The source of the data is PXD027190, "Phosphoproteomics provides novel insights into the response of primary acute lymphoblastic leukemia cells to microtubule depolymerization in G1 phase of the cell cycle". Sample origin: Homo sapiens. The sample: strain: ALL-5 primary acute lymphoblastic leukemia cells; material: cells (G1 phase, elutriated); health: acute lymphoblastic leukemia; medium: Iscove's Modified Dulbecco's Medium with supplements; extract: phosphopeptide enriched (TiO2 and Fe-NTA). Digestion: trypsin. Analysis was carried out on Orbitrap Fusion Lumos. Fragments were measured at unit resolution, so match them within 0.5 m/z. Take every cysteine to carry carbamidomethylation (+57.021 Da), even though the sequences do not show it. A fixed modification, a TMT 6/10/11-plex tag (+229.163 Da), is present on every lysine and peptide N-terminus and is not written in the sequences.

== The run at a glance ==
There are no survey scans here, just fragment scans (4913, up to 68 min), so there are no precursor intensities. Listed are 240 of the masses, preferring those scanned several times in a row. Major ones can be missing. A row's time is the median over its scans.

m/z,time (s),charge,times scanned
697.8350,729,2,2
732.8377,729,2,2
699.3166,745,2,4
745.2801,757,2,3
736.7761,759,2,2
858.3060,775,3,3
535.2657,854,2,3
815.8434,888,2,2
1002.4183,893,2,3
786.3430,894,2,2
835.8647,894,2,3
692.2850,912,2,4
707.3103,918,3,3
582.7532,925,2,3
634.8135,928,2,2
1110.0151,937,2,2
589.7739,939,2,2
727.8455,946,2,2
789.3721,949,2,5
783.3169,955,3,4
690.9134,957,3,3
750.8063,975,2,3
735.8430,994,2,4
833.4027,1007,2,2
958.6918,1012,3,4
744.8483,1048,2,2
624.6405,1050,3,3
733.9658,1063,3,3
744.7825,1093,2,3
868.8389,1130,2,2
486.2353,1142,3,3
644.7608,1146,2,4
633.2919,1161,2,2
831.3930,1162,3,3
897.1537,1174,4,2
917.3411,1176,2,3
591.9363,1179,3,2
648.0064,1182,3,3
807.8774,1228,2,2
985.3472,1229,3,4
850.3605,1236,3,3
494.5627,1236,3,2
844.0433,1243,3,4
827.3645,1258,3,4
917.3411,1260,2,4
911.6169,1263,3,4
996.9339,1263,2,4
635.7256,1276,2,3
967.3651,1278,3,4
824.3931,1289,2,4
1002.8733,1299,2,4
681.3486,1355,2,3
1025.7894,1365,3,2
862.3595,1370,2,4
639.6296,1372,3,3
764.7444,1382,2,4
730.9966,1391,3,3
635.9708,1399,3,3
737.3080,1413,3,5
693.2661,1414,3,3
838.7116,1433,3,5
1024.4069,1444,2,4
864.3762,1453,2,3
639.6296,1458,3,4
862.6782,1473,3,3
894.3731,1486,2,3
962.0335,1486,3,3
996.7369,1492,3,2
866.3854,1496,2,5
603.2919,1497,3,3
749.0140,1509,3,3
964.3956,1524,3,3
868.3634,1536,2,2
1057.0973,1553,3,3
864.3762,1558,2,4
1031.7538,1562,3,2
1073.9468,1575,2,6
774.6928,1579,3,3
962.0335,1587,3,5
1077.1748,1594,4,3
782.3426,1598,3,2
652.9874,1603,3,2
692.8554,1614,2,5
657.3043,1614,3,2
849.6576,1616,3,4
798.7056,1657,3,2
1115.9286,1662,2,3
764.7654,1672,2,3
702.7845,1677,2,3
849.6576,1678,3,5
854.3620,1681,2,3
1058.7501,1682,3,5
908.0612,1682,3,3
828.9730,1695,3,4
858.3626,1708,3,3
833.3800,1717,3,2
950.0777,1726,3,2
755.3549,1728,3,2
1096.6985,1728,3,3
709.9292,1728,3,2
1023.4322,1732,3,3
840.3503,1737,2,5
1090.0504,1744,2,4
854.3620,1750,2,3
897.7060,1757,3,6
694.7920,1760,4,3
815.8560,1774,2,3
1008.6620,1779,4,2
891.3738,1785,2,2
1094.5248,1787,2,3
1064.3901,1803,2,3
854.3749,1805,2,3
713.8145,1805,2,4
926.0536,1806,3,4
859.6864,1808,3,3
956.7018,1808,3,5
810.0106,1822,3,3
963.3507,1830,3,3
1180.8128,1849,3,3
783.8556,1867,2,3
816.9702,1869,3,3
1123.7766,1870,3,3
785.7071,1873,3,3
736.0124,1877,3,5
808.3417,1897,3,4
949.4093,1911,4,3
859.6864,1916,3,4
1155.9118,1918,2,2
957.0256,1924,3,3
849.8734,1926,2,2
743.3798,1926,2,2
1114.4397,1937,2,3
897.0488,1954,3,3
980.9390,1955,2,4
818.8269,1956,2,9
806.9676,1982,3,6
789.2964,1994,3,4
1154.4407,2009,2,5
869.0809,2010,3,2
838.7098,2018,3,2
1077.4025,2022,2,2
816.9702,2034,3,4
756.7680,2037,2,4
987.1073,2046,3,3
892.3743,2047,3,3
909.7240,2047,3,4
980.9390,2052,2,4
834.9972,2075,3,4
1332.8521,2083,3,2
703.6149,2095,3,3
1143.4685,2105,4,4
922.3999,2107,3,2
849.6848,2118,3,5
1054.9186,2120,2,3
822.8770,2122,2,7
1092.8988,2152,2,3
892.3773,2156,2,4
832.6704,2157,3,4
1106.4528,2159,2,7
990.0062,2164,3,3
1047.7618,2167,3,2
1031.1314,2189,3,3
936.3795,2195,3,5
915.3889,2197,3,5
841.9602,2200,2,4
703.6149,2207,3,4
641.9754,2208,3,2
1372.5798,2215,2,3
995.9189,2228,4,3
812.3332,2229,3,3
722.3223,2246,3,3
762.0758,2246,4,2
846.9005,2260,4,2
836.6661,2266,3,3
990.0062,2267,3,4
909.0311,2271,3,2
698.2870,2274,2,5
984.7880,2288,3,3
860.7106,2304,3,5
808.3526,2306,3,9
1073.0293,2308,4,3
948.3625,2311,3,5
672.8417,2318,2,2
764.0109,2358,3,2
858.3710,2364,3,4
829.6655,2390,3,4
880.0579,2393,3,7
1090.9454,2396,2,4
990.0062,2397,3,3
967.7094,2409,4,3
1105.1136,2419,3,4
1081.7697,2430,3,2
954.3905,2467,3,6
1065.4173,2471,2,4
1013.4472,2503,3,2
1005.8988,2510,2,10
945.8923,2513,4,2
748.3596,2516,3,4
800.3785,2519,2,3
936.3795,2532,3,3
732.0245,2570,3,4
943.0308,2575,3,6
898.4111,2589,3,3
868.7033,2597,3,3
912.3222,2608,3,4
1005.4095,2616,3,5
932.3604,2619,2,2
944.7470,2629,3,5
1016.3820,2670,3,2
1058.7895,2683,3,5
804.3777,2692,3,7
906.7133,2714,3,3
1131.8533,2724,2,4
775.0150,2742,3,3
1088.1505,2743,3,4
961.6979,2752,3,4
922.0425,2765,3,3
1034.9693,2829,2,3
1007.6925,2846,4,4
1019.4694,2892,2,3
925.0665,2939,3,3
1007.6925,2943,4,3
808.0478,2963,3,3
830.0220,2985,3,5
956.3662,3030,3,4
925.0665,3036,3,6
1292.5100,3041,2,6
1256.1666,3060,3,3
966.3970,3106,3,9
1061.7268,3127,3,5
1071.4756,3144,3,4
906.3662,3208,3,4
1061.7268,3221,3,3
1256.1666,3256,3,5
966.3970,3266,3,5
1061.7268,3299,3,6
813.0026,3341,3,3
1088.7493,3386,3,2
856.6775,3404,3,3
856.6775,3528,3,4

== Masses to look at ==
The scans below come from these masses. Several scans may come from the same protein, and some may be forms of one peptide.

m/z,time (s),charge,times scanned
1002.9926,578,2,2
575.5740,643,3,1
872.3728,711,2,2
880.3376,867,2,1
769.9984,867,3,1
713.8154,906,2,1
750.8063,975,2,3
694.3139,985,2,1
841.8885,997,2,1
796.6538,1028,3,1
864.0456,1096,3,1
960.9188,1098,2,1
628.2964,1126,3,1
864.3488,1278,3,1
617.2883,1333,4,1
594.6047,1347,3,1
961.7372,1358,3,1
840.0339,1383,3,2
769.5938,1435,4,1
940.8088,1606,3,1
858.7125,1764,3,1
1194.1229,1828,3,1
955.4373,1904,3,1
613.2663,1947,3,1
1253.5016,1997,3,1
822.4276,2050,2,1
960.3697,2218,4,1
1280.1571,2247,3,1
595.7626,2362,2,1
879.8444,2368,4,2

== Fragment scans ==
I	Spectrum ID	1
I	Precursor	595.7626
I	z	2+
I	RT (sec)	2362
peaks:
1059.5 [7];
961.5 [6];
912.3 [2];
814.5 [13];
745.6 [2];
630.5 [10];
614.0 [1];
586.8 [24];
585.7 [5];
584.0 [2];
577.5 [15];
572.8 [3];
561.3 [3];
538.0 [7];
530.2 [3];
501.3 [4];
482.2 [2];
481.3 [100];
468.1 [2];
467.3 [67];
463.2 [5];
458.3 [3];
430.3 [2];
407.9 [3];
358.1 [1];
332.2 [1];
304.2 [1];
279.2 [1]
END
Hits:
- AEAEDS[Phospho]FL (prob. 0.99)
From: Platelet-derived growth factor receptor beta (PDGFRB, P09619)
Fragment matches:
m/z 279.2: y2
m/z 430.3: b2
m/z 463.2: y4-H3PO4
m/z 481.3: b7-H3PO4(2+)
m/z 501.3: b3
m/z 561.3: y4
m/z 586.8: prec-H2O(2+)
m/z 630.5: b4
m/z 814.5: b6-H3PO4
m/z 961.5: b7-H3PO4
m/z 1059.5: b7

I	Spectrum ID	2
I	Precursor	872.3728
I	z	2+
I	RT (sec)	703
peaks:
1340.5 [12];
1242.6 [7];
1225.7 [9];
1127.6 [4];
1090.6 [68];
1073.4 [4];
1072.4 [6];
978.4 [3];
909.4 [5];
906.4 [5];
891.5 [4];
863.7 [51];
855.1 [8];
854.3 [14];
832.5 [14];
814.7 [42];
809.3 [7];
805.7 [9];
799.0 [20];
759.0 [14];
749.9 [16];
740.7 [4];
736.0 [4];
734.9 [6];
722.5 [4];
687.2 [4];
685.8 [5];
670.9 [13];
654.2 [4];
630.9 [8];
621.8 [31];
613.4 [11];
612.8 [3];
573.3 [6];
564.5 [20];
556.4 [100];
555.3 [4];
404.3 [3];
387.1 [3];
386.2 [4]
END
Hits:
- S[Phospho]RTPSASNDDQQE (prob. 0.55)
- SRT[Phospho]PSASNDDQQE (prob. 0.45)
Too few site-determining ions to place the modification firmly.
From: Small glutamine-rich tetratricopeptide repeat-containing protein alpha (SGTA, O43765)
Fragment matches (top candidate):
m/z 386.2: y3-H2O
m/z 404.3: y3
m/z 556.4: b3-H3PO4
m/z 564.5: b9-H3PO4(2+)
m/z 613.4: b9(2+)
m/z 621.8: b10-H3PO4(2+)
m/z 654.2: b3
m/z 670.9: b10(2+)
m/z 685.8: b11-H3PO4(2+)
m/z 734.9: b11(2+)
m/z 749.9: b12-H3PO4(2+)
m/z 799.0: b12(2+)
m/z 863.7: prec-H2O(2+)
m/z 891.5: b6-H2O
m/z 906.4: y8
m/z 909.4: b6
m/z 978.4: b7-H2O
m/z 1072.4: y10-H2O
m/z 1090.6: y10
m/z 1127.6: b9-H3PO4
m/z 1225.7: b9
m/z 1242.6: b10-H3PO4
m/z 1340.5: b10

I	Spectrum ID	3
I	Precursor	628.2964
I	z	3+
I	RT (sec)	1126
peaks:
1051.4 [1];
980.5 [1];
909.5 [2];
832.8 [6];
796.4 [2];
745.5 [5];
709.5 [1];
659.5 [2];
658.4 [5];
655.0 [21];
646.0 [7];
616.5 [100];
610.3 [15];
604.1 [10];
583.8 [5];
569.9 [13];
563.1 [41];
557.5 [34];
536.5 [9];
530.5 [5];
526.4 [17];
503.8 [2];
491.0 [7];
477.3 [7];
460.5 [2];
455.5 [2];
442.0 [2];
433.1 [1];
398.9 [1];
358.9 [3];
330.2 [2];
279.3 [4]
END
Hits:
- VGS[Phospho]PSGDAASSTPPSTR (prob. 0.85)
- VGSPS[Phospho]GDAASSTPPSTR (prob. 0.10)
Too few site-determining ions to place the modification firmly.
From: DNA-directed DNA/RNA polymerase mu (POLM, Q9NP87)
Fragment matches (top candidate):
m/z 279.3: y5(2+)
m/z 442.0: b8-H3PO4(2+)
m/z 455.5: b3-H3PO4
m/z 477.3: b9-H3PO4(2+)
m/z 491.0: b8(2+)
m/z 526.4: b9(2+)
m/z 536.5: y11-H2O(2+)
m/z 557.5: y5
m/z 569.9: b10(2+)
m/z 655.0: b12-H2O(2+)
m/z 658.4: y6
m/z 659.5: y6 M+1
m/z 745.5: y7
m/z 832.8: y8

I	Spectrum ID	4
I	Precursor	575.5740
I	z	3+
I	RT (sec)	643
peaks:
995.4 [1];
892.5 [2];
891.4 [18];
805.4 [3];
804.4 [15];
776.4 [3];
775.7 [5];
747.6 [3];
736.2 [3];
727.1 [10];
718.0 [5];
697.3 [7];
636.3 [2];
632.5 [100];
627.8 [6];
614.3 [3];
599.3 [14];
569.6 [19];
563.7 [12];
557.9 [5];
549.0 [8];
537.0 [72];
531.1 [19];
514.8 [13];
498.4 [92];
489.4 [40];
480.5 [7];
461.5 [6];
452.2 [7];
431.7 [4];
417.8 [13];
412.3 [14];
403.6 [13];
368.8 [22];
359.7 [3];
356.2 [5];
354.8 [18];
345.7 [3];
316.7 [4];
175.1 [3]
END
Hits:
- GS[Phospho]QDHSGDPTSGDR (prob. 0.99)
From: Hematopoietic SH2 domain-containing protein (HSH2D, Q96JZ2)
Fragment matches:
m/z 175.1: y1
m/z 316.7: y6(2+)
m/z 356.2: b2-H3PO4
m/z 368.8: b5-H3PO4(2+)
m/z 412.3: b6-H3PO4(2+)
m/z 417.8: b5(2+)
m/z 461.5: b6(2+)
m/z 489.4: b7(2+)
m/z 498.4: b8-H3PO4(2+)
m/z 514.8: y10(2+)
m/z 569.6: prec-H2O(3+)
m/z 599.3: b4-H3PO4
m/z 614.3: y6-H2O
m/z 632.5: y6
m/z 636.3: y12(2+)
m/z 697.3: b4
m/z 727.1: b13-H3PO4(2+)
m/z 747.6: y7
m/z 775.7: b13(2+)
m/z 804.4: y8
m/z 805.4: y8 M+1
m/z 891.4: y9
m/z 892.5: y9 M+1
m/z 995.4: b8-H3PO4

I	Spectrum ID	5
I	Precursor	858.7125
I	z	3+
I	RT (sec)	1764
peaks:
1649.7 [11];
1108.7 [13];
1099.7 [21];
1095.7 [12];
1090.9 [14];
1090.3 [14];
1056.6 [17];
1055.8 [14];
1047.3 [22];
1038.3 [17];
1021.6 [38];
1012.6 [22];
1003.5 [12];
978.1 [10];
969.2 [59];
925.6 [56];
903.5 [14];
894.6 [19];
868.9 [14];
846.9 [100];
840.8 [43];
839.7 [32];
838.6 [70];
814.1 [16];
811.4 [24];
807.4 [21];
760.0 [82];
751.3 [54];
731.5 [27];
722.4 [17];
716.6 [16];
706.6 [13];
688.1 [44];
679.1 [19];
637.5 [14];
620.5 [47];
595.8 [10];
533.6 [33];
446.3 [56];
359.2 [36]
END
Hits:
- SQSFNTDT[Phospho]TTSGISSMSSSPSR (prob. 0.25)
- SQSFNTDTTTS[Phospho]GISSMSSSPSR (prob. 0.25)
- SQS[Phospho]FNTDTTTSGISSMSSSPSR (prob. 0.15)
- S[Phospho]QSFNTDTTTSGISSMSSSPSR (prob. 0.10)
Too few site-determining ions to place the modification firmly.
From: Rapamycin-insensitive companion of mTOR (RICTOR, Q6R327), if the peptide is right
Fragment matches (top candidate):
m/z 359.2: y3
m/z 446.3: y4
m/z 533.6: y5
m/z 595.8: b8(2+)
m/z 620.5: y6
m/z 731.5: b11-H2O(2+)
m/z 751.3: y7
m/z 760.0: b12-H2O(2+)
m/z 838.6: y8
m/z 839.7: y8 M+1
m/z 840.8: y16(2+)
m/z 868.9: b14(2+)
m/z 894.6: b6
m/z 903.5: b15-H2O(2+)
m/z 925.6: y9
m/z 969.2: b16-H2O(2+)
m/z 978.1: b16(2+)
m/z 1012.6: b17-H2O(2+)
m/z 1021.6: b17(2+)
m/z 1038.3: y10
m/z 1095.7: y11
m/z 1099.7: b19-H2O(2+)
m/z 1108.7: b19(2+)
m/z 1649.7: b13

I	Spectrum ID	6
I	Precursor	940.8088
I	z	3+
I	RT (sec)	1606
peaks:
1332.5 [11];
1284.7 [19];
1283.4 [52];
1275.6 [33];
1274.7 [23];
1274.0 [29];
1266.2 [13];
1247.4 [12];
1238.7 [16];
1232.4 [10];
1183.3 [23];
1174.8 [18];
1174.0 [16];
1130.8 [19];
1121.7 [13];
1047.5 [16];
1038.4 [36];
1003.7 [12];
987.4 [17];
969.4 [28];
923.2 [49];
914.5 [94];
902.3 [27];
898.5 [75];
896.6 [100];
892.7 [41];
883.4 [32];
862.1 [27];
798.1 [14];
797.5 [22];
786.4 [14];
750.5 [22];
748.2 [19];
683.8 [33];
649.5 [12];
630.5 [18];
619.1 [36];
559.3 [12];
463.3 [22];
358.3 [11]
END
Hits:
- QSNASS[Phospho]DVEVEEKETSVSK (prob. 0.95)
From: PC4 and SFRS1-interacting protein (PSIP1, O75475)
Fragment matches:
m/z 358.3: b1
m/z 463.3: y2
m/z 559.3: b3
m/z 619.1: y7(2+)
m/z 630.5: b4
m/z 649.5: y4
m/z 683.8: y8(2+)
m/z 748.2: y9(2+)
m/z 750.5: y5
m/z 786.4: b6-H3PO4
m/z 797.5: y10(2+)
m/z 862.1: y11(2+)
m/z 969.4: y13(2+)
m/z 987.4: b14-H3PO4(2+)
m/z 1003.7: y14-H3PO4(2+)
m/z 1130.8: b17-H3PO4(2+)
m/z 1174.0: b18-H3PO4(2+)
m/z 1183.3: y18-H3PO4(2+)
m/z 1232.4: y18(2+)

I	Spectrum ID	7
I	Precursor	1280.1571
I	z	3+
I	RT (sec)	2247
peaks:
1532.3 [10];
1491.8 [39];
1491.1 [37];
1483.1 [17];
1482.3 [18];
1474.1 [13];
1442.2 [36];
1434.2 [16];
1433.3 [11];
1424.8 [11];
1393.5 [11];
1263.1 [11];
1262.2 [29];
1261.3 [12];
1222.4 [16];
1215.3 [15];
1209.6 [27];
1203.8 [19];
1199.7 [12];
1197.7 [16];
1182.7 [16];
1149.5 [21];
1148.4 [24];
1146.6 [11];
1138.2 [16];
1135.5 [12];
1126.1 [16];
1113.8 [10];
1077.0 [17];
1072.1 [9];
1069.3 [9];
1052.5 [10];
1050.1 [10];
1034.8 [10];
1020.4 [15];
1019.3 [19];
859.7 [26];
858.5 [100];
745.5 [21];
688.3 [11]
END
Hits:
- GASAATGIPLES[Phospho]DEDS[Phospho]NDNDNDIENENCMHTN (prob. 0.85)
From: Ubiquitin carboxyl-terminal hydrolase 15 (USP15, Q9Y4E8)
Fragment matches:
m/z 688.3: b6
m/z 745.5: b7
m/z 858.5: b8
m/z 859.7: b8 M+1
m/z 1019.3: y8
m/z 1020.4: y8 M+1
m/z 1126.1: b20-H3PO4(2+)
m/z 1148.4: y9
m/z 1149.5: y9 M+1
m/z 1197.7: b11
m/z 1393.5: y23-H3PO4(2+)
m/z 1442.2: y24-H3PO4(2+) or y23(2+)
m/z 1491.1: y24(2+)
m/z 1532.3: b26(2+)

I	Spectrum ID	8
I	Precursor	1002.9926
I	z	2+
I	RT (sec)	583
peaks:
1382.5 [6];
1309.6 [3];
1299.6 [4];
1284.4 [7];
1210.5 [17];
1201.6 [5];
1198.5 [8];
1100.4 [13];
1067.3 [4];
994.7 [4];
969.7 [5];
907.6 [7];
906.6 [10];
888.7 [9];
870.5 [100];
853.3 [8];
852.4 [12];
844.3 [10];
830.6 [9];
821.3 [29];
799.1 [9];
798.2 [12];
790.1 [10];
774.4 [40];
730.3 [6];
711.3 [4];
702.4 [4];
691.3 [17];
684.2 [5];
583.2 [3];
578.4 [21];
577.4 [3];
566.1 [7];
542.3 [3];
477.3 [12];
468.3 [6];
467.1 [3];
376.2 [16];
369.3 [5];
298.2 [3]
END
Hits: not identified

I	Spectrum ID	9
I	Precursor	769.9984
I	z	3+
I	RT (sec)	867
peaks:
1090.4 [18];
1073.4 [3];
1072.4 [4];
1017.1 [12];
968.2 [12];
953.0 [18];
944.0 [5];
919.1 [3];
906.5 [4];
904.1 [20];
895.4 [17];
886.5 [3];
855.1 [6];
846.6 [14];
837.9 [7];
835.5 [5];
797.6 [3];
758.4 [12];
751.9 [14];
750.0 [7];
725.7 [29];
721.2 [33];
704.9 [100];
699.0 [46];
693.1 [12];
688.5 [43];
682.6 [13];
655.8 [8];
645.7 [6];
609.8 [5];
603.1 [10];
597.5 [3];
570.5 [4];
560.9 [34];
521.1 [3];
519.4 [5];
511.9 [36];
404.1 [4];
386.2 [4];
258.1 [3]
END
Hits:
- S[Phospho]QIRS[Phospho]RTPSASNDDQQE (prob. 0.35)
- S[Phospho]QIRSRT[Phospho]PSASNDDQQE (prob. 0.25)
- SQIRS[Phospho]RT[Phospho]PSASNDDQQE (prob. 0.20)
Too few site-determining ions to place the modification firmly.
From: Small glutamine-rich tetratricopeptide repeat-containing protein alpha (SGTA, O43765)
Fragment matches (top candidate):
m/z 258.1: y2-H2O
m/z 386.2: y3-H2O
m/z 404.1: y3
m/z 519.4: y4
m/z 560.9: b7-H3PO4(2+)
m/z 603.1: b14-H3PO4(3+)
m/z 645.7: b15-H3PO4(3+)
m/z 688.5: b10-H3PO4(2+) or b16-H3PO4(3+)
m/z 693.1: b9-H2O(2+)
m/z 721.2: b16(3+)
m/z 835.5: y7
m/z 837.9: b12(2+)
m/z 846.6: b13-H3PO4(2+)
m/z 886.5: b13-H2O(2+)
m/z 895.4: b13(2+)
m/z 904.1: b14-H3PO4(2+)
m/z 906.5: y8
m/z 944.0: b14-H2O(2+)
m/z 953.0: b14(2+)
m/z 968.2: b15-H3PO4(2+)
m/z 1017.1: b15(2+)
m/z 1090.4: y10

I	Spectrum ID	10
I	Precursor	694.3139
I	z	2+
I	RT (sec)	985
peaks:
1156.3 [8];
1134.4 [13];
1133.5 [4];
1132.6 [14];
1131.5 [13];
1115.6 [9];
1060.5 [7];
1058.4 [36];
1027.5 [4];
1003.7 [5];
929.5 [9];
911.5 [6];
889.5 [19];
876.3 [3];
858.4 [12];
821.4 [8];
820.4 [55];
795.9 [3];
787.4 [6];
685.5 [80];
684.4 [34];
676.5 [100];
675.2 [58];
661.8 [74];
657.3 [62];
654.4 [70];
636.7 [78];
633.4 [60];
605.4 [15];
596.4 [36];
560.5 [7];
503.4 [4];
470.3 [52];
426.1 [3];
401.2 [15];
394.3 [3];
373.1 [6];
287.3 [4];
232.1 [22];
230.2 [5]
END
Hits:
- GNS[Phospho]YPGAAEGR (prob. 0.99)
From: Zinc finger protein 629 (ZNF629, Q9UEG4)
Fragment matches:
m/z 232.1: y2
m/z 287.3: b1
m/z 373.1: a2
m/z 401.2: b2
m/z 470.3: b3-H3PO4
m/z 503.4: y5
m/z 560.5: y6
m/z 633.4: b4-H3PO4
m/z 657.3: y7
m/z 685.5: prec-H2O(2+)
m/z 787.4: b6-H3PO4
m/z 820.4: y8
m/z 821.4: y8 M+1
m/z 858.4: b7-H3PO4
m/z 889.5: y9-H3PO4
m/z 929.5: b8-H3PO4
m/z 1027.5: b8
m/z 1058.4: b9-H3PO4
m/z 1115.6: b10-H3PO4
m/z 1156.3: b9

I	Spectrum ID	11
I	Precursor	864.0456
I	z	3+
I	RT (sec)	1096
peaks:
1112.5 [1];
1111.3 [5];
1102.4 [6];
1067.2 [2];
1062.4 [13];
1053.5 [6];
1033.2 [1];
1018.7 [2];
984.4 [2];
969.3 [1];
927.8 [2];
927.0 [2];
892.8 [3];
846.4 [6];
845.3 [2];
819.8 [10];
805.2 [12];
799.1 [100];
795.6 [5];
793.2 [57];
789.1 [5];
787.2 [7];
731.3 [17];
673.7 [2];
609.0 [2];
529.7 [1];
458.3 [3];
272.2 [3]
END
Hits:
- IDASKNEEDEGHS[Phospho]NSS[Phospho]PR (prob. 0.70)
- IDASKNEEDEGHSNS[Phospho]S[Phospho]PR (prob. 0.20)
- IDASKNEEDEGHS[Phospho]NS[Phospho]SPR (prob. 0.10)
Too few site-determining ions to place the modification firmly.
From: Heterogeneous nuclear ribonucleoprotein D0 (HNRNPD, Q14103)
Fragment matches (top candidate):
m/z 272.2: y2
m/z 458.3: b2
m/z 673.7: b8(2+)
m/z 731.3: b9(2+)
m/z 789.1: y6-H2O
m/z 795.6: b10(2+)
m/z 846.4: y7-H3PO4
m/z 892.8: b12(2+)
m/z 927.0: b13-H3PO4(2+)
m/z 1111.3: b16-H3PO4(2+)

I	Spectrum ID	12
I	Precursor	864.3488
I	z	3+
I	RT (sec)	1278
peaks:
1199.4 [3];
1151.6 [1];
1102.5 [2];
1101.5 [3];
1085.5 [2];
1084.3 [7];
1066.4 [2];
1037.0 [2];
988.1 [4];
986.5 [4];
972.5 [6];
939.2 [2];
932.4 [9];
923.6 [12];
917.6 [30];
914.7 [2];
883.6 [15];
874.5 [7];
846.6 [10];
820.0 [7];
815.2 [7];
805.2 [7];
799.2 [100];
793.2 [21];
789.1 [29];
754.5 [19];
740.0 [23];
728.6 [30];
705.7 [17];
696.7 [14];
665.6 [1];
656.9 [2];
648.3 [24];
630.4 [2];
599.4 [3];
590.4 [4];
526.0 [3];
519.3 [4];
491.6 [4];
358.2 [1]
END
Hits:
- QLGAEPRS[Phospho]EDDS[Phospho]PGDESCPR (prob. 0.99)
From: Lysosomal-trafficking regulator (LYST, Q99698)
Fragment matches:
m/z 358.2: b1
m/z 491.6: b7(2+)
m/z 519.3: y4
m/z 526.0: b8-H3PO4(2+)
m/z 590.4: b9-H3PO4(2+)
m/z 599.4: b4
m/z 648.3: y5
m/z 696.7: b10(2+)
m/z 705.7: b11-H3PO4(2+)
m/z 728.6: b5
m/z 754.5: b11(2+)
m/z 789.1: b12-H3PO4(2+)
m/z 883.6: y15-H3PO4(2+) or y14(2+)
m/z 917.6: y8
m/z 923.6: b15-H3PO4(2+) or y15-H2O(2+)
m/z 932.4: y15(2+)
m/z 972.5: b15(2+)
m/z 986.5: y9-H3PO4
m/z 1066.4: y9-H2O
m/z 1084.3: y9
m/z 1101.5: y10-H3PO4
m/z 1102.5: y10-H3PO4 M+1
m/z 1199.4: y10

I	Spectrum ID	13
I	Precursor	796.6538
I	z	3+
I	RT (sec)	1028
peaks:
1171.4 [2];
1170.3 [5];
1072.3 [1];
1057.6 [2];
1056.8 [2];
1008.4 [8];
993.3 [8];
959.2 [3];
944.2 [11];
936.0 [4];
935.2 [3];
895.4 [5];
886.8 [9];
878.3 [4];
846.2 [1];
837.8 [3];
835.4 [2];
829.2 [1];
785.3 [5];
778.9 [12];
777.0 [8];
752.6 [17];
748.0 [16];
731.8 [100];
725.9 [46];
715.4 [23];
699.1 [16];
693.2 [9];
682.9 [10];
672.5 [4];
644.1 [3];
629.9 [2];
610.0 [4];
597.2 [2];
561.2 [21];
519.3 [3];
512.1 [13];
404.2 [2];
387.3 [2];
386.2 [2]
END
Hits:
- SQIRS[Phospho]RT[Phospho]PS[Phospho]ASNDDQQE (prob. 0.40)
- S[Phospho]QIRSRT[Phospho]PS[Phospho]ASNDDQQE (prob. 0.20)
- S[Phospho]QIRS[Phospho]RTPS[Phospho]ASNDDQQE (prob. 0.15)
- S[Phospho]QIRS[Phospho]RT[Phospho]PSASNDDQQE (prob. 0.10)
Too few site-determining ions to place the modification firmly.
From: Small glutamine-rich tetratricopeptide repeat-containing protein alpha (SGTA, O43765)
Fragment matches (top candidate):
m/z 404.2: y3
m/z 561.2: b7-H3PO4(2+)
m/z 629.9: b14-H3PO4(3+)
m/z 672.5: b15-H3PO4(3+)
m/z 693.2: b9-H3PO4(2+)
m/z 699.1: b15-H2O(3+)
m/z 748.0: y6 or b16(3+)
m/z 777.0: b10(2+)
m/z 835.4: y7
m/z 837.8: y13(2+)
m/z 886.8: b13-H3PO4(2+)
m/z 935.2: b13(2+)
m/z 944.2: b14-H3PO4(2+)
m/z 1008.4: b15-H3PO4(2+)
m/z 1056.8: b15(2+)
m/z 1170.3: y10
m/z 1171.4: y10 M+1

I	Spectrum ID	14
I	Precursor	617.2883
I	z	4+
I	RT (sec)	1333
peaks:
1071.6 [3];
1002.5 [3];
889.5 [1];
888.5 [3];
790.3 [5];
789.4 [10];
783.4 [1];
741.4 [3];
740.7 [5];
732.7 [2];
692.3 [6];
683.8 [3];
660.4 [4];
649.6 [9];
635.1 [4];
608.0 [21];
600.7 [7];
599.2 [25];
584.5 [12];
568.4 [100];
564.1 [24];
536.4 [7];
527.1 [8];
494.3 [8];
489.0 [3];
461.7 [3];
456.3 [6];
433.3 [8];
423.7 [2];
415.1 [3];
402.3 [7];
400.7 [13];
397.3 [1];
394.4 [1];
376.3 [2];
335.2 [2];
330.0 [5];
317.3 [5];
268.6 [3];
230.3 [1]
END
Hits:
- TLTDEVNS[Phospho]PDS[Phospho]DRRDK (prob. 0.99)
From: SWI/SNF complex subunit SMARCC2 (SMARCC2, Q8TAQ2)
Fragment matches:
m/z 376.3: y1
m/z 400.7: y8-H3PO4(3+)
m/z 402.3: y4(2+)
m/z 433.3: y8(3+)
m/z 489.0: y9(3+)
m/z 536.4: b8-H3PO4(2+)
m/z 649.6: y8(2+)
m/z 660.4: b4
m/z 683.8: y9-H3PO4(2+)
m/z 789.4: b5
m/z 790.3: b5 M+1
m/z 888.5: b6
m/z 889.5: b6 M+1
m/z 1002.5: b7
m/z 1071.6: b8-H3PO4

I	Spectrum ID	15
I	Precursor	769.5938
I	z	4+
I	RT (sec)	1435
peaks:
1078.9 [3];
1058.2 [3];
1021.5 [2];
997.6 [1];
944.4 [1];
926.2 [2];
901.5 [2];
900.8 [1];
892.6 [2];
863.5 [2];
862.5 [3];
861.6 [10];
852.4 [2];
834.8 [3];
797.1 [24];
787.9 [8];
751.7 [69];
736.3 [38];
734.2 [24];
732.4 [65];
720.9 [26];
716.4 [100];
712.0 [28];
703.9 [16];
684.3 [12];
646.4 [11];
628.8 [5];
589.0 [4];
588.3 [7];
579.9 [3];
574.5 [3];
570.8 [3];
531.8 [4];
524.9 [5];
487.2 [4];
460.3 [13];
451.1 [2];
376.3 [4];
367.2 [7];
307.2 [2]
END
Hits:
- TGVTS[Phospho]TSDS[Phospho]EEEGDDQEGEKK (prob. 0.35)
- TGVTS[Phospho]TS[Phospho]DSEEEGDDQEGEKK (prob. 0.20)
- TGVTSTS[Phospho]DS[Phospho]EEEGDDQEGEKK (prob. 0.20)
- TGVTST[Phospho]SDS[Phospho]EEEGDDQEGEKK (prob. 0.10)
Too few site-determining ions to place the modification firmly.
From: PC4 and SFRS1-interacting protein (PSIP1, O75475), if the peptide is right
Fragment matches (top candidate):
m/z 367.2: y2(2+)
m/z 376.3: y1
m/z 460.3: y4(2+)
m/z 487.2: b3
m/z 524.9: y5(2+)
m/z 531.8: y10(3+)
m/z 588.3: b4
m/z 589.0: y6(2+)
m/z 628.8: b10-H3PO4(2+)
m/z 646.4: y7(2+)
m/z 703.9: y8(2+)
m/z 712.0: y14(3+)
m/z 732.4: y9(2+)
m/z 787.9: y10-H2O(2+)
m/z 797.1: y10(2+)
m/z 861.6: y11(2+)
m/z 926.2: y12(2+)
m/z 1078.9: b17(2+)

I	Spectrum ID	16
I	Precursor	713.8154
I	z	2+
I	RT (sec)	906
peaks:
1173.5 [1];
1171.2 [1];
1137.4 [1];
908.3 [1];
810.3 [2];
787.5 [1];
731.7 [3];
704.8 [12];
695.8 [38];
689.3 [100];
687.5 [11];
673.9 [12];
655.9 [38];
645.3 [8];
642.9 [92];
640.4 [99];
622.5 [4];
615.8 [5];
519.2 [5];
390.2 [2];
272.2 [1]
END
Hits:
- CETS[Phospho]PPSSPR (prob. 0.85)
From: Liprin-alpha-1 (PPFIA1, Q13136) (or a close relative)
Fragment matches:
m/z 272.2: y2
m/z 390.2: b1
m/z 519.2: b2
m/z 622.5: y6-H2O
m/z 640.4: y6
m/z 689.3: b4-H3PO4
m/z 704.8: prec-H2O(2+)
m/z 810.3: y8-H3PO4
m/z 1137.4: b8-H2O

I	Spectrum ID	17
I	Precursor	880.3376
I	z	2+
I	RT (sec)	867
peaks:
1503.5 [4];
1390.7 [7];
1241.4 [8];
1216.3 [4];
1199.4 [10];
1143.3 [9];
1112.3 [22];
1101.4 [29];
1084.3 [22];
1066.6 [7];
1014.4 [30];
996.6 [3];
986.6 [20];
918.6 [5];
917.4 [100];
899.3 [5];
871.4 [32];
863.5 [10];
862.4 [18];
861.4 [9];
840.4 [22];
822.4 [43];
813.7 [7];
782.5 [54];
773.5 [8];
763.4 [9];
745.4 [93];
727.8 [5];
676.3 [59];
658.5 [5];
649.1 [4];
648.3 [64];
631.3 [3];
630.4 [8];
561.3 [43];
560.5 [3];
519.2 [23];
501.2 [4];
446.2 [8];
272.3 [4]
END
Relative to scan 12, this peptide measures about 831.36 Da lighter. The peaks in common include scan 12's y4, y5, y8, y9 and y10.
Hits:
- SEDDS[Phospho]PGDESCPR (prob. 0.99)
From: Lysosomal-trafficking regulator (LYST, Q99698)
Fragment matches:
m/z 272.3: y2
m/z 446.2: b2
m/z 501.2: y4-H2O
m/z 519.2: y4
m/z 561.3: b3
m/z 630.4: y5-H2O
m/z 648.3: y5
m/z 649.1: y5 M+1
m/z 676.3: b4
m/z 745.4: b5-H3PO4
m/z 763.4: y6
m/z 871.4: prec-H2O(2+)
m/z 917.4: y8
m/z 918.6: y8 M+1
m/z 1014.4: b8-H3PO4
m/z 1084.3: y9
m/z 1101.4: y10-H3PO4
m/z 1112.3: b8
m/z 1143.3: b9-H3PO4
m/z 1199.4: y10
m/z 1216.3: y11-H3PO4
m/z 1241.4: b9

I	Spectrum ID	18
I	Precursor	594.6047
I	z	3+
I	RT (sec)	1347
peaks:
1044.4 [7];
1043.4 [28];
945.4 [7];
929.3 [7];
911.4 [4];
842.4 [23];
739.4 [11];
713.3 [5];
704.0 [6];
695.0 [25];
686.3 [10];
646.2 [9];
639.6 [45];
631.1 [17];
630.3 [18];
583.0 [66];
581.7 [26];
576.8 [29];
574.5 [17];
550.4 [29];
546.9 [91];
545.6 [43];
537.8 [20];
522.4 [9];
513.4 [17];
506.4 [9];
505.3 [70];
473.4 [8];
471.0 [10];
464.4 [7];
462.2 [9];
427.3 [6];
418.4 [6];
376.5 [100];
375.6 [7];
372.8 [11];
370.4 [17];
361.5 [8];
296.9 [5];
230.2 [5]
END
Hits:
- SNS[Phospho]DESNFSEK (prob. 0.50)
- S[Phospho]NSDESNFSEK (prob. 0.50)
Too few site-determining ions to place the modification firmly.
From: B-cell lymphoma/leukemia 10 (BCL10, O95999)
Fragment matches (top candidate):
m/z 296.9: y3(2+)
m/z 370.4: y4(2+)
m/z 372.8: b5-H3PO4(2+)
m/z 376.5: y1
m/z 418.4: y5-H2O(2+)
m/z 427.3: y5(2+)
m/z 471.0: y6(2+)
m/z 473.4: b7-H3PO4(2+)
m/z 505.3: y2
m/z 506.4: y2 M+1
m/z 513.4: b7-H2O(2+)
m/z 522.4: b7(2+)
m/z 546.9: b8-H3PO4(2+)
m/z 630.3: b9-H2O(2+)
m/z 639.6: b9(2+)
m/z 695.0: b10-H2O(2+)
m/z 704.0: b10(2+)
m/z 713.3: b4
m/z 739.4: y4
m/z 842.4: b5
m/z 911.4: b6-H2O
m/z 929.3: b6
m/z 945.4: b7-H3PO4
m/z 1043.4: b7
m/z 1044.4: b7 M+1

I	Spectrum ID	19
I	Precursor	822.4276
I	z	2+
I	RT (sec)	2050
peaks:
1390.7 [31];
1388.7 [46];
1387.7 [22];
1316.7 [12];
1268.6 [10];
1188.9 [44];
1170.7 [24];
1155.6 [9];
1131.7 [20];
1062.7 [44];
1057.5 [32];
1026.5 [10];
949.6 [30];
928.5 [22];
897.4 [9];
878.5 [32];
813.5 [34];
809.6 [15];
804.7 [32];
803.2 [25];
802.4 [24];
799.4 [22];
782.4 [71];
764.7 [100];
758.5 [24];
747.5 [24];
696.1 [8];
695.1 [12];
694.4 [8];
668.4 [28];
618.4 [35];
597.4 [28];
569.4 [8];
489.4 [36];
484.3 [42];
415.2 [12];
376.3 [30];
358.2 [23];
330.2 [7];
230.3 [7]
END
Hits:
- QGS[Phospho]LAMEELK (prob. 0.99)
From: Leukosialin (SPN, P16150)
Fragment matches:
m/z 330.2: a1
m/z 358.2: b1
m/z 376.3: y1
m/z 415.2: b2
m/z 484.3: b3-H3PO4
m/z 489.4: y2
m/z 597.4: b4-H3PO4
m/z 618.4: y3
m/z 668.4: b5-H3PO4
m/z 747.5: y4
m/z 799.4: b6-H3PO4
m/z 813.5: prec-H2O(2+)
m/z 878.5: y5
m/z 897.4: b6
m/z 928.5: b7-H3PO4
m/z 949.6: y6
m/z 1026.5: b7
m/z 1057.5: b8-H3PO4
m/z 1062.7: y7
m/z 1131.7: y8-H3PO4
m/z 1155.6: b8
m/z 1170.7: b9-H3PO4
m/z 1268.6: b9

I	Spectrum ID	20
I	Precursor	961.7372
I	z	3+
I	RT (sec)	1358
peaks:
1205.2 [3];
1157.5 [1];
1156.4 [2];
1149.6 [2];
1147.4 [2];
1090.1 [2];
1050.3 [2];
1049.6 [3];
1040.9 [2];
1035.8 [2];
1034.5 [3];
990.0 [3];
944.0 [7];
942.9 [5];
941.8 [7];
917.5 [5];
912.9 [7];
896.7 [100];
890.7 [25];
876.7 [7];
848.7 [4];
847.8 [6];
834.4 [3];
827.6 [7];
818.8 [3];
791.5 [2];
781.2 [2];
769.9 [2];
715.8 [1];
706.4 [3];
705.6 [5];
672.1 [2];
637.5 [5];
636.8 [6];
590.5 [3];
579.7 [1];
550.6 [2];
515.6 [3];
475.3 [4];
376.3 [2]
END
Hits:
- EREAANEAGDS[Phospho]S[Phospho]QDEAEDDVK (prob. 0.99)
From: DNA-directed RNA polymerase III subunit RPC5 (POLR3E, Q9NVU0)
Fragment matches:
m/z 376.3: y1
m/z 475.3: y2
m/z 590.5: y3
m/z 636.8: b10(2+)
m/z 705.6: y4
m/z 706.4: y4 M+1
m/z 818.8: b13-H3PO4(2+)
m/z 834.4: y5
m/z 876.7: b14-H3PO4(2+)
m/z 990.0: b15(2+)
m/z 1034.5: y7
m/z 1049.6: y16(2+)
m/z 1205.2: b19(2+)

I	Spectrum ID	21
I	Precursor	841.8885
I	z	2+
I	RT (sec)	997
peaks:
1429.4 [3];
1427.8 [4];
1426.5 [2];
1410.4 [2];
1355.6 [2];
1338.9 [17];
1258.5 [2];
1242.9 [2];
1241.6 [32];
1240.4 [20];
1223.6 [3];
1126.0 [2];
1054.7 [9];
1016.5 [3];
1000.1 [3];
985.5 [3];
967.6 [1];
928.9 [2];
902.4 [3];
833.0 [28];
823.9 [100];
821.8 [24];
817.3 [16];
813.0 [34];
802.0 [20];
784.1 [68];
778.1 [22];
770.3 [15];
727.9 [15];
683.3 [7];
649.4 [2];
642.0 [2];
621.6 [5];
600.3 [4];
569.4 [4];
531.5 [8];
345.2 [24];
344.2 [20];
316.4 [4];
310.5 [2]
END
Hits:
- NPQNSSQS[Phospho]ADGLR (prob. 0.90)
From: Splicing factor U2AF 35 kDa subunit (U2AF1, Q01081)
Fragment matches:
m/z 316.4: a1
m/z 344.2: b1
m/z 345.2: y3
m/z 531.5: y5
m/z 569.4: b3
m/z 600.3: y6-H3PO4
m/z 683.3: b4
m/z 770.3: b5
m/z 833.0: prec-H2O(2+)
m/z 902.4: y9-H3PO4
m/z 967.6: b7-H2O
m/z 985.5: b7
m/z 1016.5: y10-H3PO4
m/z 1054.7: b8-H3PO4
m/z 1223.6: b9
m/z 1240.4: b10-H3PO4
m/z 1241.6: y12-H3PO4

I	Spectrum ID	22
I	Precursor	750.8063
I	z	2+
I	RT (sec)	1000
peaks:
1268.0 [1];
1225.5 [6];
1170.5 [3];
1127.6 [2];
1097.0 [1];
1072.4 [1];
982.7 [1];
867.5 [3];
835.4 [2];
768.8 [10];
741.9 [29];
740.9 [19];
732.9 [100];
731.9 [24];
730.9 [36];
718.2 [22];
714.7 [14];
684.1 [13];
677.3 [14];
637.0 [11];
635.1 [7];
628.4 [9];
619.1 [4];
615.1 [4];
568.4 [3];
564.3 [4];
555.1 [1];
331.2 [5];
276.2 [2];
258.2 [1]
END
Hits:
- TPS[Phospho]ASNDDQQE (prob. 0.85)
- TPSAS[Phospho]NDDQQE (prob. 0.10)
Too few site-determining ions to place the modification firmly.
From: Small glutamine-rich tetratricopeptide repeat-containing protein alpha (SGTA, O43765)
Fragment matches (top candidate):
m/z 258.2: y2-H2O
m/z 276.2: y2
m/z 331.2: b1
m/z 568.4: b4-H3PO4
m/z 741.9: prec-H2O(2+)
m/z 835.4: y7
m/z 867.5: b6
m/z 1072.4: y10-H3PO4
m/z 1127.6: b9-H3PO4
m/z 1170.5: y10
m/z 1225.5: b9

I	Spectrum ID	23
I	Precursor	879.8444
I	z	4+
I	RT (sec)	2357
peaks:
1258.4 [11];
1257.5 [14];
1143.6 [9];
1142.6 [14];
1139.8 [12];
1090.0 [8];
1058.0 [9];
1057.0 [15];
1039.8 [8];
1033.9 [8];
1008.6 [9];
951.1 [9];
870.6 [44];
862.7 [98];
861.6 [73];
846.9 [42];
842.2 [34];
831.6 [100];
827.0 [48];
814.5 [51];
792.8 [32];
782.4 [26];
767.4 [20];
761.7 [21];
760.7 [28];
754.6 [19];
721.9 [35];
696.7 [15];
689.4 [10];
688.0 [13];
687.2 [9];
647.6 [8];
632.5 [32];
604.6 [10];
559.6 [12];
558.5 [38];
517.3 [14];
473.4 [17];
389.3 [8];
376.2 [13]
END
Hits: no peptide assigned

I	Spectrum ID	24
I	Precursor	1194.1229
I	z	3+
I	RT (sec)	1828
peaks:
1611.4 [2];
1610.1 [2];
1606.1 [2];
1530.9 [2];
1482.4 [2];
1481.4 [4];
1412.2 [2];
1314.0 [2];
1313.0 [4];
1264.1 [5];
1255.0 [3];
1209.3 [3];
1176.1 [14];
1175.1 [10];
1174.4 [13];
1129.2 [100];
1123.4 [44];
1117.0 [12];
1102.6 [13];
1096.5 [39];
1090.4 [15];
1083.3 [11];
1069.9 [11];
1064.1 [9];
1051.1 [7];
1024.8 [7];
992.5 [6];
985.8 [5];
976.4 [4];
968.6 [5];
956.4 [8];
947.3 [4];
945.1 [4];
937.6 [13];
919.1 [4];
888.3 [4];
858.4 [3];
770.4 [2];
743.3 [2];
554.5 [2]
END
Hits: unidentified

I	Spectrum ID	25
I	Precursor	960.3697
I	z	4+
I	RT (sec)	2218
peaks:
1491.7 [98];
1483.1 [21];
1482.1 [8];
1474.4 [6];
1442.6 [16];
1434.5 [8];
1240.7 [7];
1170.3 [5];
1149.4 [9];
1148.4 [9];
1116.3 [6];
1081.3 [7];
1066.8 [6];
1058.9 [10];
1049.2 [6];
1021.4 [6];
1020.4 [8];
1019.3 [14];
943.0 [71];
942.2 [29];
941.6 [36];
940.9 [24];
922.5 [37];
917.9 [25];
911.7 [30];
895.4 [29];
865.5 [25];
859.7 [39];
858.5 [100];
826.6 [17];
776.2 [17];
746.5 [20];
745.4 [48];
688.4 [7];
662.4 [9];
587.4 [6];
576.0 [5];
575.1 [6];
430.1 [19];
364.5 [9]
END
Same neutral mass as scan 7, in a different charge state and at about the same time. Recurring here: that scan's b6, b7, b8, y8 and y9.
Hits:
- GASAATGIPLES[Phospho]DEDS[Phospho]NDNDNDIENENCMHTN (prob. 0.90)
From: Ubiquitin carboxyl-terminal hydrolase 15 (USP15, Q9Y4E8)
Fragment matches:
m/z 587.4: b5
m/z 662.4: y5
m/z 688.4: b6
m/z 745.4: b7
m/z 746.5: b7 M+1
m/z 776.2: y6
m/z 858.5: b8
m/z 859.7: b8 M+1
m/z 917.9: y15(2+)
m/z 1019.3: y8
m/z 1020.4: y8 M+1
m/z 1049.2: y17-H2O(2+)
m/z 1066.8: y18-H3PO4(2+)
m/z 1116.3: y18(2+)
m/z 1148.4: y9
m/z 1240.7: b22-H3PO4(2+)
m/z 1442.6: y23(2+)
m/z 1482.1: y24-H2O(2+)
m/z 1483.1: b26-H3PO4(2+)

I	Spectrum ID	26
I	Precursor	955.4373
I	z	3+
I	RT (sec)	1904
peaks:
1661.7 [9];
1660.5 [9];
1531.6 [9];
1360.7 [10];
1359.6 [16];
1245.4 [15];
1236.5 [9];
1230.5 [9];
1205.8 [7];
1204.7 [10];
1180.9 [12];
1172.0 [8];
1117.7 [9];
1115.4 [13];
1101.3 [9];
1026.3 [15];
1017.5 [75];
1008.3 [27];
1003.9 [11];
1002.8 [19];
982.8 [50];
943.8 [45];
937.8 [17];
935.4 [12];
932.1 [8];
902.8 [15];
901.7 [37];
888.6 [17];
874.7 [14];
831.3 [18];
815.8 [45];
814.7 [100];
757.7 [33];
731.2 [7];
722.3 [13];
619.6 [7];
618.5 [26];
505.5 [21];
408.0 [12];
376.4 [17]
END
Hits:
- SSSNDS[Phospho]VDEETAESDTSPVLEK (prob. 0.25)
- SS[Phospho]SNDSVDEETAESDTSPVLEK (prob. 0.25)
- SSS[Phospho]NDSVDEETAESDTSPVLEK (prob. 0.25)
- S[Phospho]SSNDSVDEETAESDTSPVLEK (prob. 0.20)
Too few site-determining ions to place the modification firmly.
From: Protein SCAF11 (SCAF11, Q99590)
Fragment matches (top candidate):
m/z 376.4: y1
m/z 408.0: y5(2+)
m/z 505.5: y2
m/z 618.5: y3
m/z 619.6: y3 M+1
m/z 731.2: b11(2+)
m/z 757.7: b12-H2O(2+)
m/z 814.7: y5
m/z 815.8: y5 M+1
m/z 831.3: b13(2+)
m/z 874.7: b14(2+)
m/z 888.6: b7-H3PO4
m/z 901.7: y6
m/z 902.8: y6 M+1
m/z 932.1: b15(2+)
m/z 982.8: b16(2+)
m/z 1002.8: y7
m/z 1003.9: y7 M+1
m/z 1026.3: b17(2+)
m/z 1117.7: y8
m/z 1180.9: b20(2+)
m/z 1204.7: y9
m/z 1205.8: y9 M+1
m/z 1230.5: b9
m/z 1245.4: b21(2+)
m/z 1359.6: b10
m/z 1360.7: b10 M+1
m/z 1531.6: b12

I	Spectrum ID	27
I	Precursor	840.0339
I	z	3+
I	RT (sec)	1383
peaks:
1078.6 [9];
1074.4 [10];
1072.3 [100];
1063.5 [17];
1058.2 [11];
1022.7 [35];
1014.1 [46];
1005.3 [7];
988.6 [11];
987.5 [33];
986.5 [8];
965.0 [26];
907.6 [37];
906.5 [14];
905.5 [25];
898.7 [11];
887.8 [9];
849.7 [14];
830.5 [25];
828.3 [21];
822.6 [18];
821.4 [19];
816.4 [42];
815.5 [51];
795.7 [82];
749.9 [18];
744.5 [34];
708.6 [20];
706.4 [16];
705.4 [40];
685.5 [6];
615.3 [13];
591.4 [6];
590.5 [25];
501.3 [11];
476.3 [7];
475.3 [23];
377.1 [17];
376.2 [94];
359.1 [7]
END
Relative to scan 20, the neutral mass is about 365.11 Da lighter. Recurring here: scan 20's y1, y2, y3 and y4. Shifted by that mass, divided by the ion's charge: scan 20's b19(2+) to 1022.7 (b17(2+) here).
Hits:
- EAANEAGDSS[Phospho]QDEAEDDVK (prob. 0.75)
- EAANEAGDS[Phospho]SQDEAEDDVK (prob. 0.25)
Too few site-determining ions to place the modification firmly.
From: DNA-directed RNA polymerase III subunit RPC5 (POLR3E, Q9NVU0)
Fragment matches (top candidate):
m/z 376.2: y1
m/z 377.1: y1 M+1
m/z 475.3: y2
m/z 476.3: y2 M+1
m/z 501.3: b3
m/z 590.5: y3
m/z 591.4: y3 M+1
m/z 615.3: b4
m/z 685.5: b11(2+)
m/z 705.4: y4
m/z 706.4: y4 M+1
m/z 744.5: b5
m/z 815.5: b6
m/z 887.8: y14(2+)
m/z 905.5: y6
m/z 906.5: y6 M+1
m/z 907.6: b15(2+)
m/z 965.0: b16(2+)
m/z 987.5: b8
m/z 988.6: b8 M+1
m/z 1022.7: b17(2+)
m/z 1072.3: b18(2+)
m/z 1074.4: b9

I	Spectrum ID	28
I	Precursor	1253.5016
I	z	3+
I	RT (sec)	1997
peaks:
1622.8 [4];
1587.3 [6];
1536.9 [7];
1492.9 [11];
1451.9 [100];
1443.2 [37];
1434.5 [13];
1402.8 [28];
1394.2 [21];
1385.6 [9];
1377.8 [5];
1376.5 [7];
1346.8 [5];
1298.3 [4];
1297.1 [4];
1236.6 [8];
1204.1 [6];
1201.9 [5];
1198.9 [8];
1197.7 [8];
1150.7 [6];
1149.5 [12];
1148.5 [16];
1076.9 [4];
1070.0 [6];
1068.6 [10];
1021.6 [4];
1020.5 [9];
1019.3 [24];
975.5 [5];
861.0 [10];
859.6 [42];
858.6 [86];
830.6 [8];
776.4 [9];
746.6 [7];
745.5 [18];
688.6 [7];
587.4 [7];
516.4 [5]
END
Hits:
- GASAATGIPLES[Phospho]DEDSNDNDNDIENENCMHTN (prob. 0.50)
- GASAATGIPLESDEDS[Phospho]NDNDNDIENENCMHTN (prob. 0.40)
Too few site-determining ions to place the modification firmly.
From: Ubiquitin carboxyl-terminal hydrolase 15 (USP15, Q9Y4E8)
Fragment matches (top candidate):
m/z 516.4: b4
m/z 587.4: b5
m/z 688.6: b6
m/z 745.5: b7
m/z 746.6: b7 M+1
m/z 776.4: y6
m/z 830.6: a8
m/z 858.6: b8
m/z 859.6: b8 M+1
m/z 1019.3: y8
m/z 1068.6: b10
m/z 1148.5: y9
m/z 1149.5: y9 M+1
m/z 1197.7: b11
m/z 1346.8: b12-H2O
m/z 1376.5: y11
m/z 1402.8: y23(2+)
m/z 1443.2: b26-H3PO4(2+)

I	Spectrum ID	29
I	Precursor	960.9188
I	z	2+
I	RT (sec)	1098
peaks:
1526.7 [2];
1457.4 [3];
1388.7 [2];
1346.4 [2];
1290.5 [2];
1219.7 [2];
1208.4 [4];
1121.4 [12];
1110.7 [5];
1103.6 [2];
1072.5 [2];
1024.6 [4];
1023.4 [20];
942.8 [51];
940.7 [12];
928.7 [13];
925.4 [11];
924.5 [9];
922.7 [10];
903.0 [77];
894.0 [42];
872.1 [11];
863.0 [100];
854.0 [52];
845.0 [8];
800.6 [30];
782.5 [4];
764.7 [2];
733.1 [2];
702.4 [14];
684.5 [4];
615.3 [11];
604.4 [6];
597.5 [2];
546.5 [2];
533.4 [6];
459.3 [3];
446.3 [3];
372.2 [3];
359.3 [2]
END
Hits:
- AASSS[Phospho]SPGS[Phospho]PVASSPSR (prob. 0.40)
- AASSS[Phospho]S[Phospho]PGSPVASSPSR (prob. 0.35)
- AASSSS[Phospho]PGS[Phospho]PVASSPSR (prob. 0.10)
- AASS[Phospho]SSPGS[Phospho]PVASSPSR (prob. 0.05)
Too few site-determining ions to place the modification firmly.
From: Golgi-specific brefeldin A-resistance guanine nucleotide exchange factor 1 (GBF1, Q92538)
Fragment matches (top candidate):
m/z 359.3: y3
m/z 372.2: b2
m/z 446.3: y4
m/z 459.3: b3
m/z 533.4: y5
m/z 546.5: b4
m/z 604.4: y6
m/z 615.3: b5-H3PO4
m/z 702.4: b6-H3PO4
m/z 800.6: y8
m/z 1023.4: b9-H3PO4 or y11-H3PO4
m/z 1110.7: y12-H3PO4
m/z 1121.4: b9 or y11
m/z 1208.4: y12
m/z 1219.7: b11-H3PO4
m/z 1290.5: b12-H3PO4
m/z 1388.7: b12

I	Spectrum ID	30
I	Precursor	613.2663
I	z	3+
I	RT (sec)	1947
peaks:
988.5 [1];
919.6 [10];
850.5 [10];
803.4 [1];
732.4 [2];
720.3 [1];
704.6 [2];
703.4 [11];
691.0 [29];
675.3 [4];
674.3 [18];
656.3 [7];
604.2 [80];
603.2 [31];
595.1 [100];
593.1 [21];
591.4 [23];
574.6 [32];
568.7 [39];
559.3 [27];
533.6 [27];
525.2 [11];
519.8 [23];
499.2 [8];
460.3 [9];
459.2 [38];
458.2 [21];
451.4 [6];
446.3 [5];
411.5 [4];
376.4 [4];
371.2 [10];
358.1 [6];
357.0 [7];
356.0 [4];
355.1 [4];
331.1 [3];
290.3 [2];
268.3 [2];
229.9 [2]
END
Hits:
- SEQEFS[Phospho]FDTPADR (prob. 0.99)
From: Protein SCAF11 (SCAF11, Q99590)
Fragment matches:
m/z 411.5: y7(2+)
m/z 446.3: b2
m/z 458.2: y4
m/z 559.3: y5
m/z 568.7: y9(2+)
m/z 591.4: b8-H3PO4(2+)
m/z 656.3: y6-H2O
m/z 674.3: y6
m/z 675.3: y6 M+1
m/z 691.0: b9(2+)
m/z 703.4: b4
m/z 704.6: b4 M+1
m/z 850.5: b5
m/z 988.5: y8

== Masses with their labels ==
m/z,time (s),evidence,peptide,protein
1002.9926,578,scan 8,no label,-
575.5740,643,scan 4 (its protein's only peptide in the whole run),GS[Phospho]QDHSGDPTSGDR,HSH2D (rests on one peptide)
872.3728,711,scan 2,S[Phospho]RTPSASNDDQQE (site uncertain),SGTA
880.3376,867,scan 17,SEDDS[Phospho]PGDESCPR,LYST
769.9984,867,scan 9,S[Phospho]QIRS[Phospho]RTPSASNDDQQE (site uncertain),SGTA
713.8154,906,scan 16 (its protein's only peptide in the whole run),CETS[Phospho]PPSSPR,PPFIA1 (or a close relative) (rests on one peptide)
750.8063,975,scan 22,TPS[Phospho]ASNDDQQE (site uncertain),SGTA
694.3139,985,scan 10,GNS[Phospho]YPGAAEGR,ZNF629
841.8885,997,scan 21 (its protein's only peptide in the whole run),NPQNSSQS[Phospho]ADGLR,U2AF1 (rests on one peptide)
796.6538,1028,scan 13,SQIRS[Phospho]RT[Phospho]PS[Phospho]ASNDDQQE (site uncertain),SGTA
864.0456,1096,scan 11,IDASKNEEDEGHS[Phospho]NSS[Phospho]PR (site uncertain),HNRNPD
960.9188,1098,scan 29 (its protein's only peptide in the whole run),AASSS[Phospho]SPGS[Phospho]PVASSPSR (site uncertain),GBF1 (rests on one peptide)
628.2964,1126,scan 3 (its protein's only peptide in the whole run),VGS[Phospho]PSGDAASSTPPSTR (site uncertain),POLM (rests on one peptide)
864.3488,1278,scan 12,QLGAEPRS[Phospho]EDDS[Phospho]PGDESCPR,LYST
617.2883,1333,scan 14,TLTDEVNS[Phospho]PDS[Phospho]DRRDK,SMARCC2
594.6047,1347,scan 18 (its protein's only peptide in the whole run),SNS[Phospho]DESNFSEK (site uncertain),BCL10 (rests on one peptide)
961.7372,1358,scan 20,EREAANEAGDS[Phospho]S[Phospho]QDEAEDDVK,POLR3E
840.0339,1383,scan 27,EAANEAGDSS[Phospho]QDEAEDDVK (site uncertain),POLR3E
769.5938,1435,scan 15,TGVTS[Phospho]TSDS[Phospho]EEEGDDQEGEKK (only a guess),"PSIP1, if the peptide is right"
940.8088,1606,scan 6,QSNASS[Phospho]DVEVEEKETSVSK,PSIP1
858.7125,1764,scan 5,SQSFNTDT[Phospho]TTSGISSMSSSPSR (only a guess),"RICTOR, if the peptide is right"
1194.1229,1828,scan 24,no label,-
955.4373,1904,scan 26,SSSNDS[Phospho]VDEETAESDTSPVLEK (site uncertain),SCAF11
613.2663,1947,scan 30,SEQEFS[Phospho]FDTPADR,SCAF11
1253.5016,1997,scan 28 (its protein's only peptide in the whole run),GASAATGIPLES[Phospho]DEDSNDNDNDIENENCMHTN (site uncertain),USP15 (rests on one peptide)
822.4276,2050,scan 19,QGS[Phospho]LAMEELK,SPN
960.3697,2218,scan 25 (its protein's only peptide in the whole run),GASAATGIPLES[Phospho]DEDS[Phospho]NDNDNDIENENCMHTN,USP15 (rests on one peptide)
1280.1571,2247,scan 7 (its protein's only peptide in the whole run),GASAATGIPLES[Phospho]DEDS[Phospho]NDNDNDIENENCMHTN,USP15 (rests on one peptide)
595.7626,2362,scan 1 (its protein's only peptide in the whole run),AEAEDS[Phospho]FL,PDGFRB (rests on one peptide)
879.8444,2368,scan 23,no label,-

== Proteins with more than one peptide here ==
- Scans 2, 9, 13 and 22: 3 peptides of Small glutamine-rich tetratricopeptide repeat-containing protein alpha (SGTA, O43765). These scans cover residues 297-313 of its 313 residues.
- Scans 12 and 17: 2 peptides of Lysosomal-trafficking regulator (LYST, Q99698). These scans cover residues 2206-2225 of its 3801 residues.
- Scans 20 and 27: 2 peptides of DNA-directed RNA polymerase III subunit RPC5 (POLR3E, Q9NVU0). These scans cover residues 151-171 of its 708 residues.
- Scans 26 and 30: 2 peptides of Protein SCAF11 (SCAF11, Q99590). These scans cover residues 400-421 and 1127-1139 of its 1463 residues.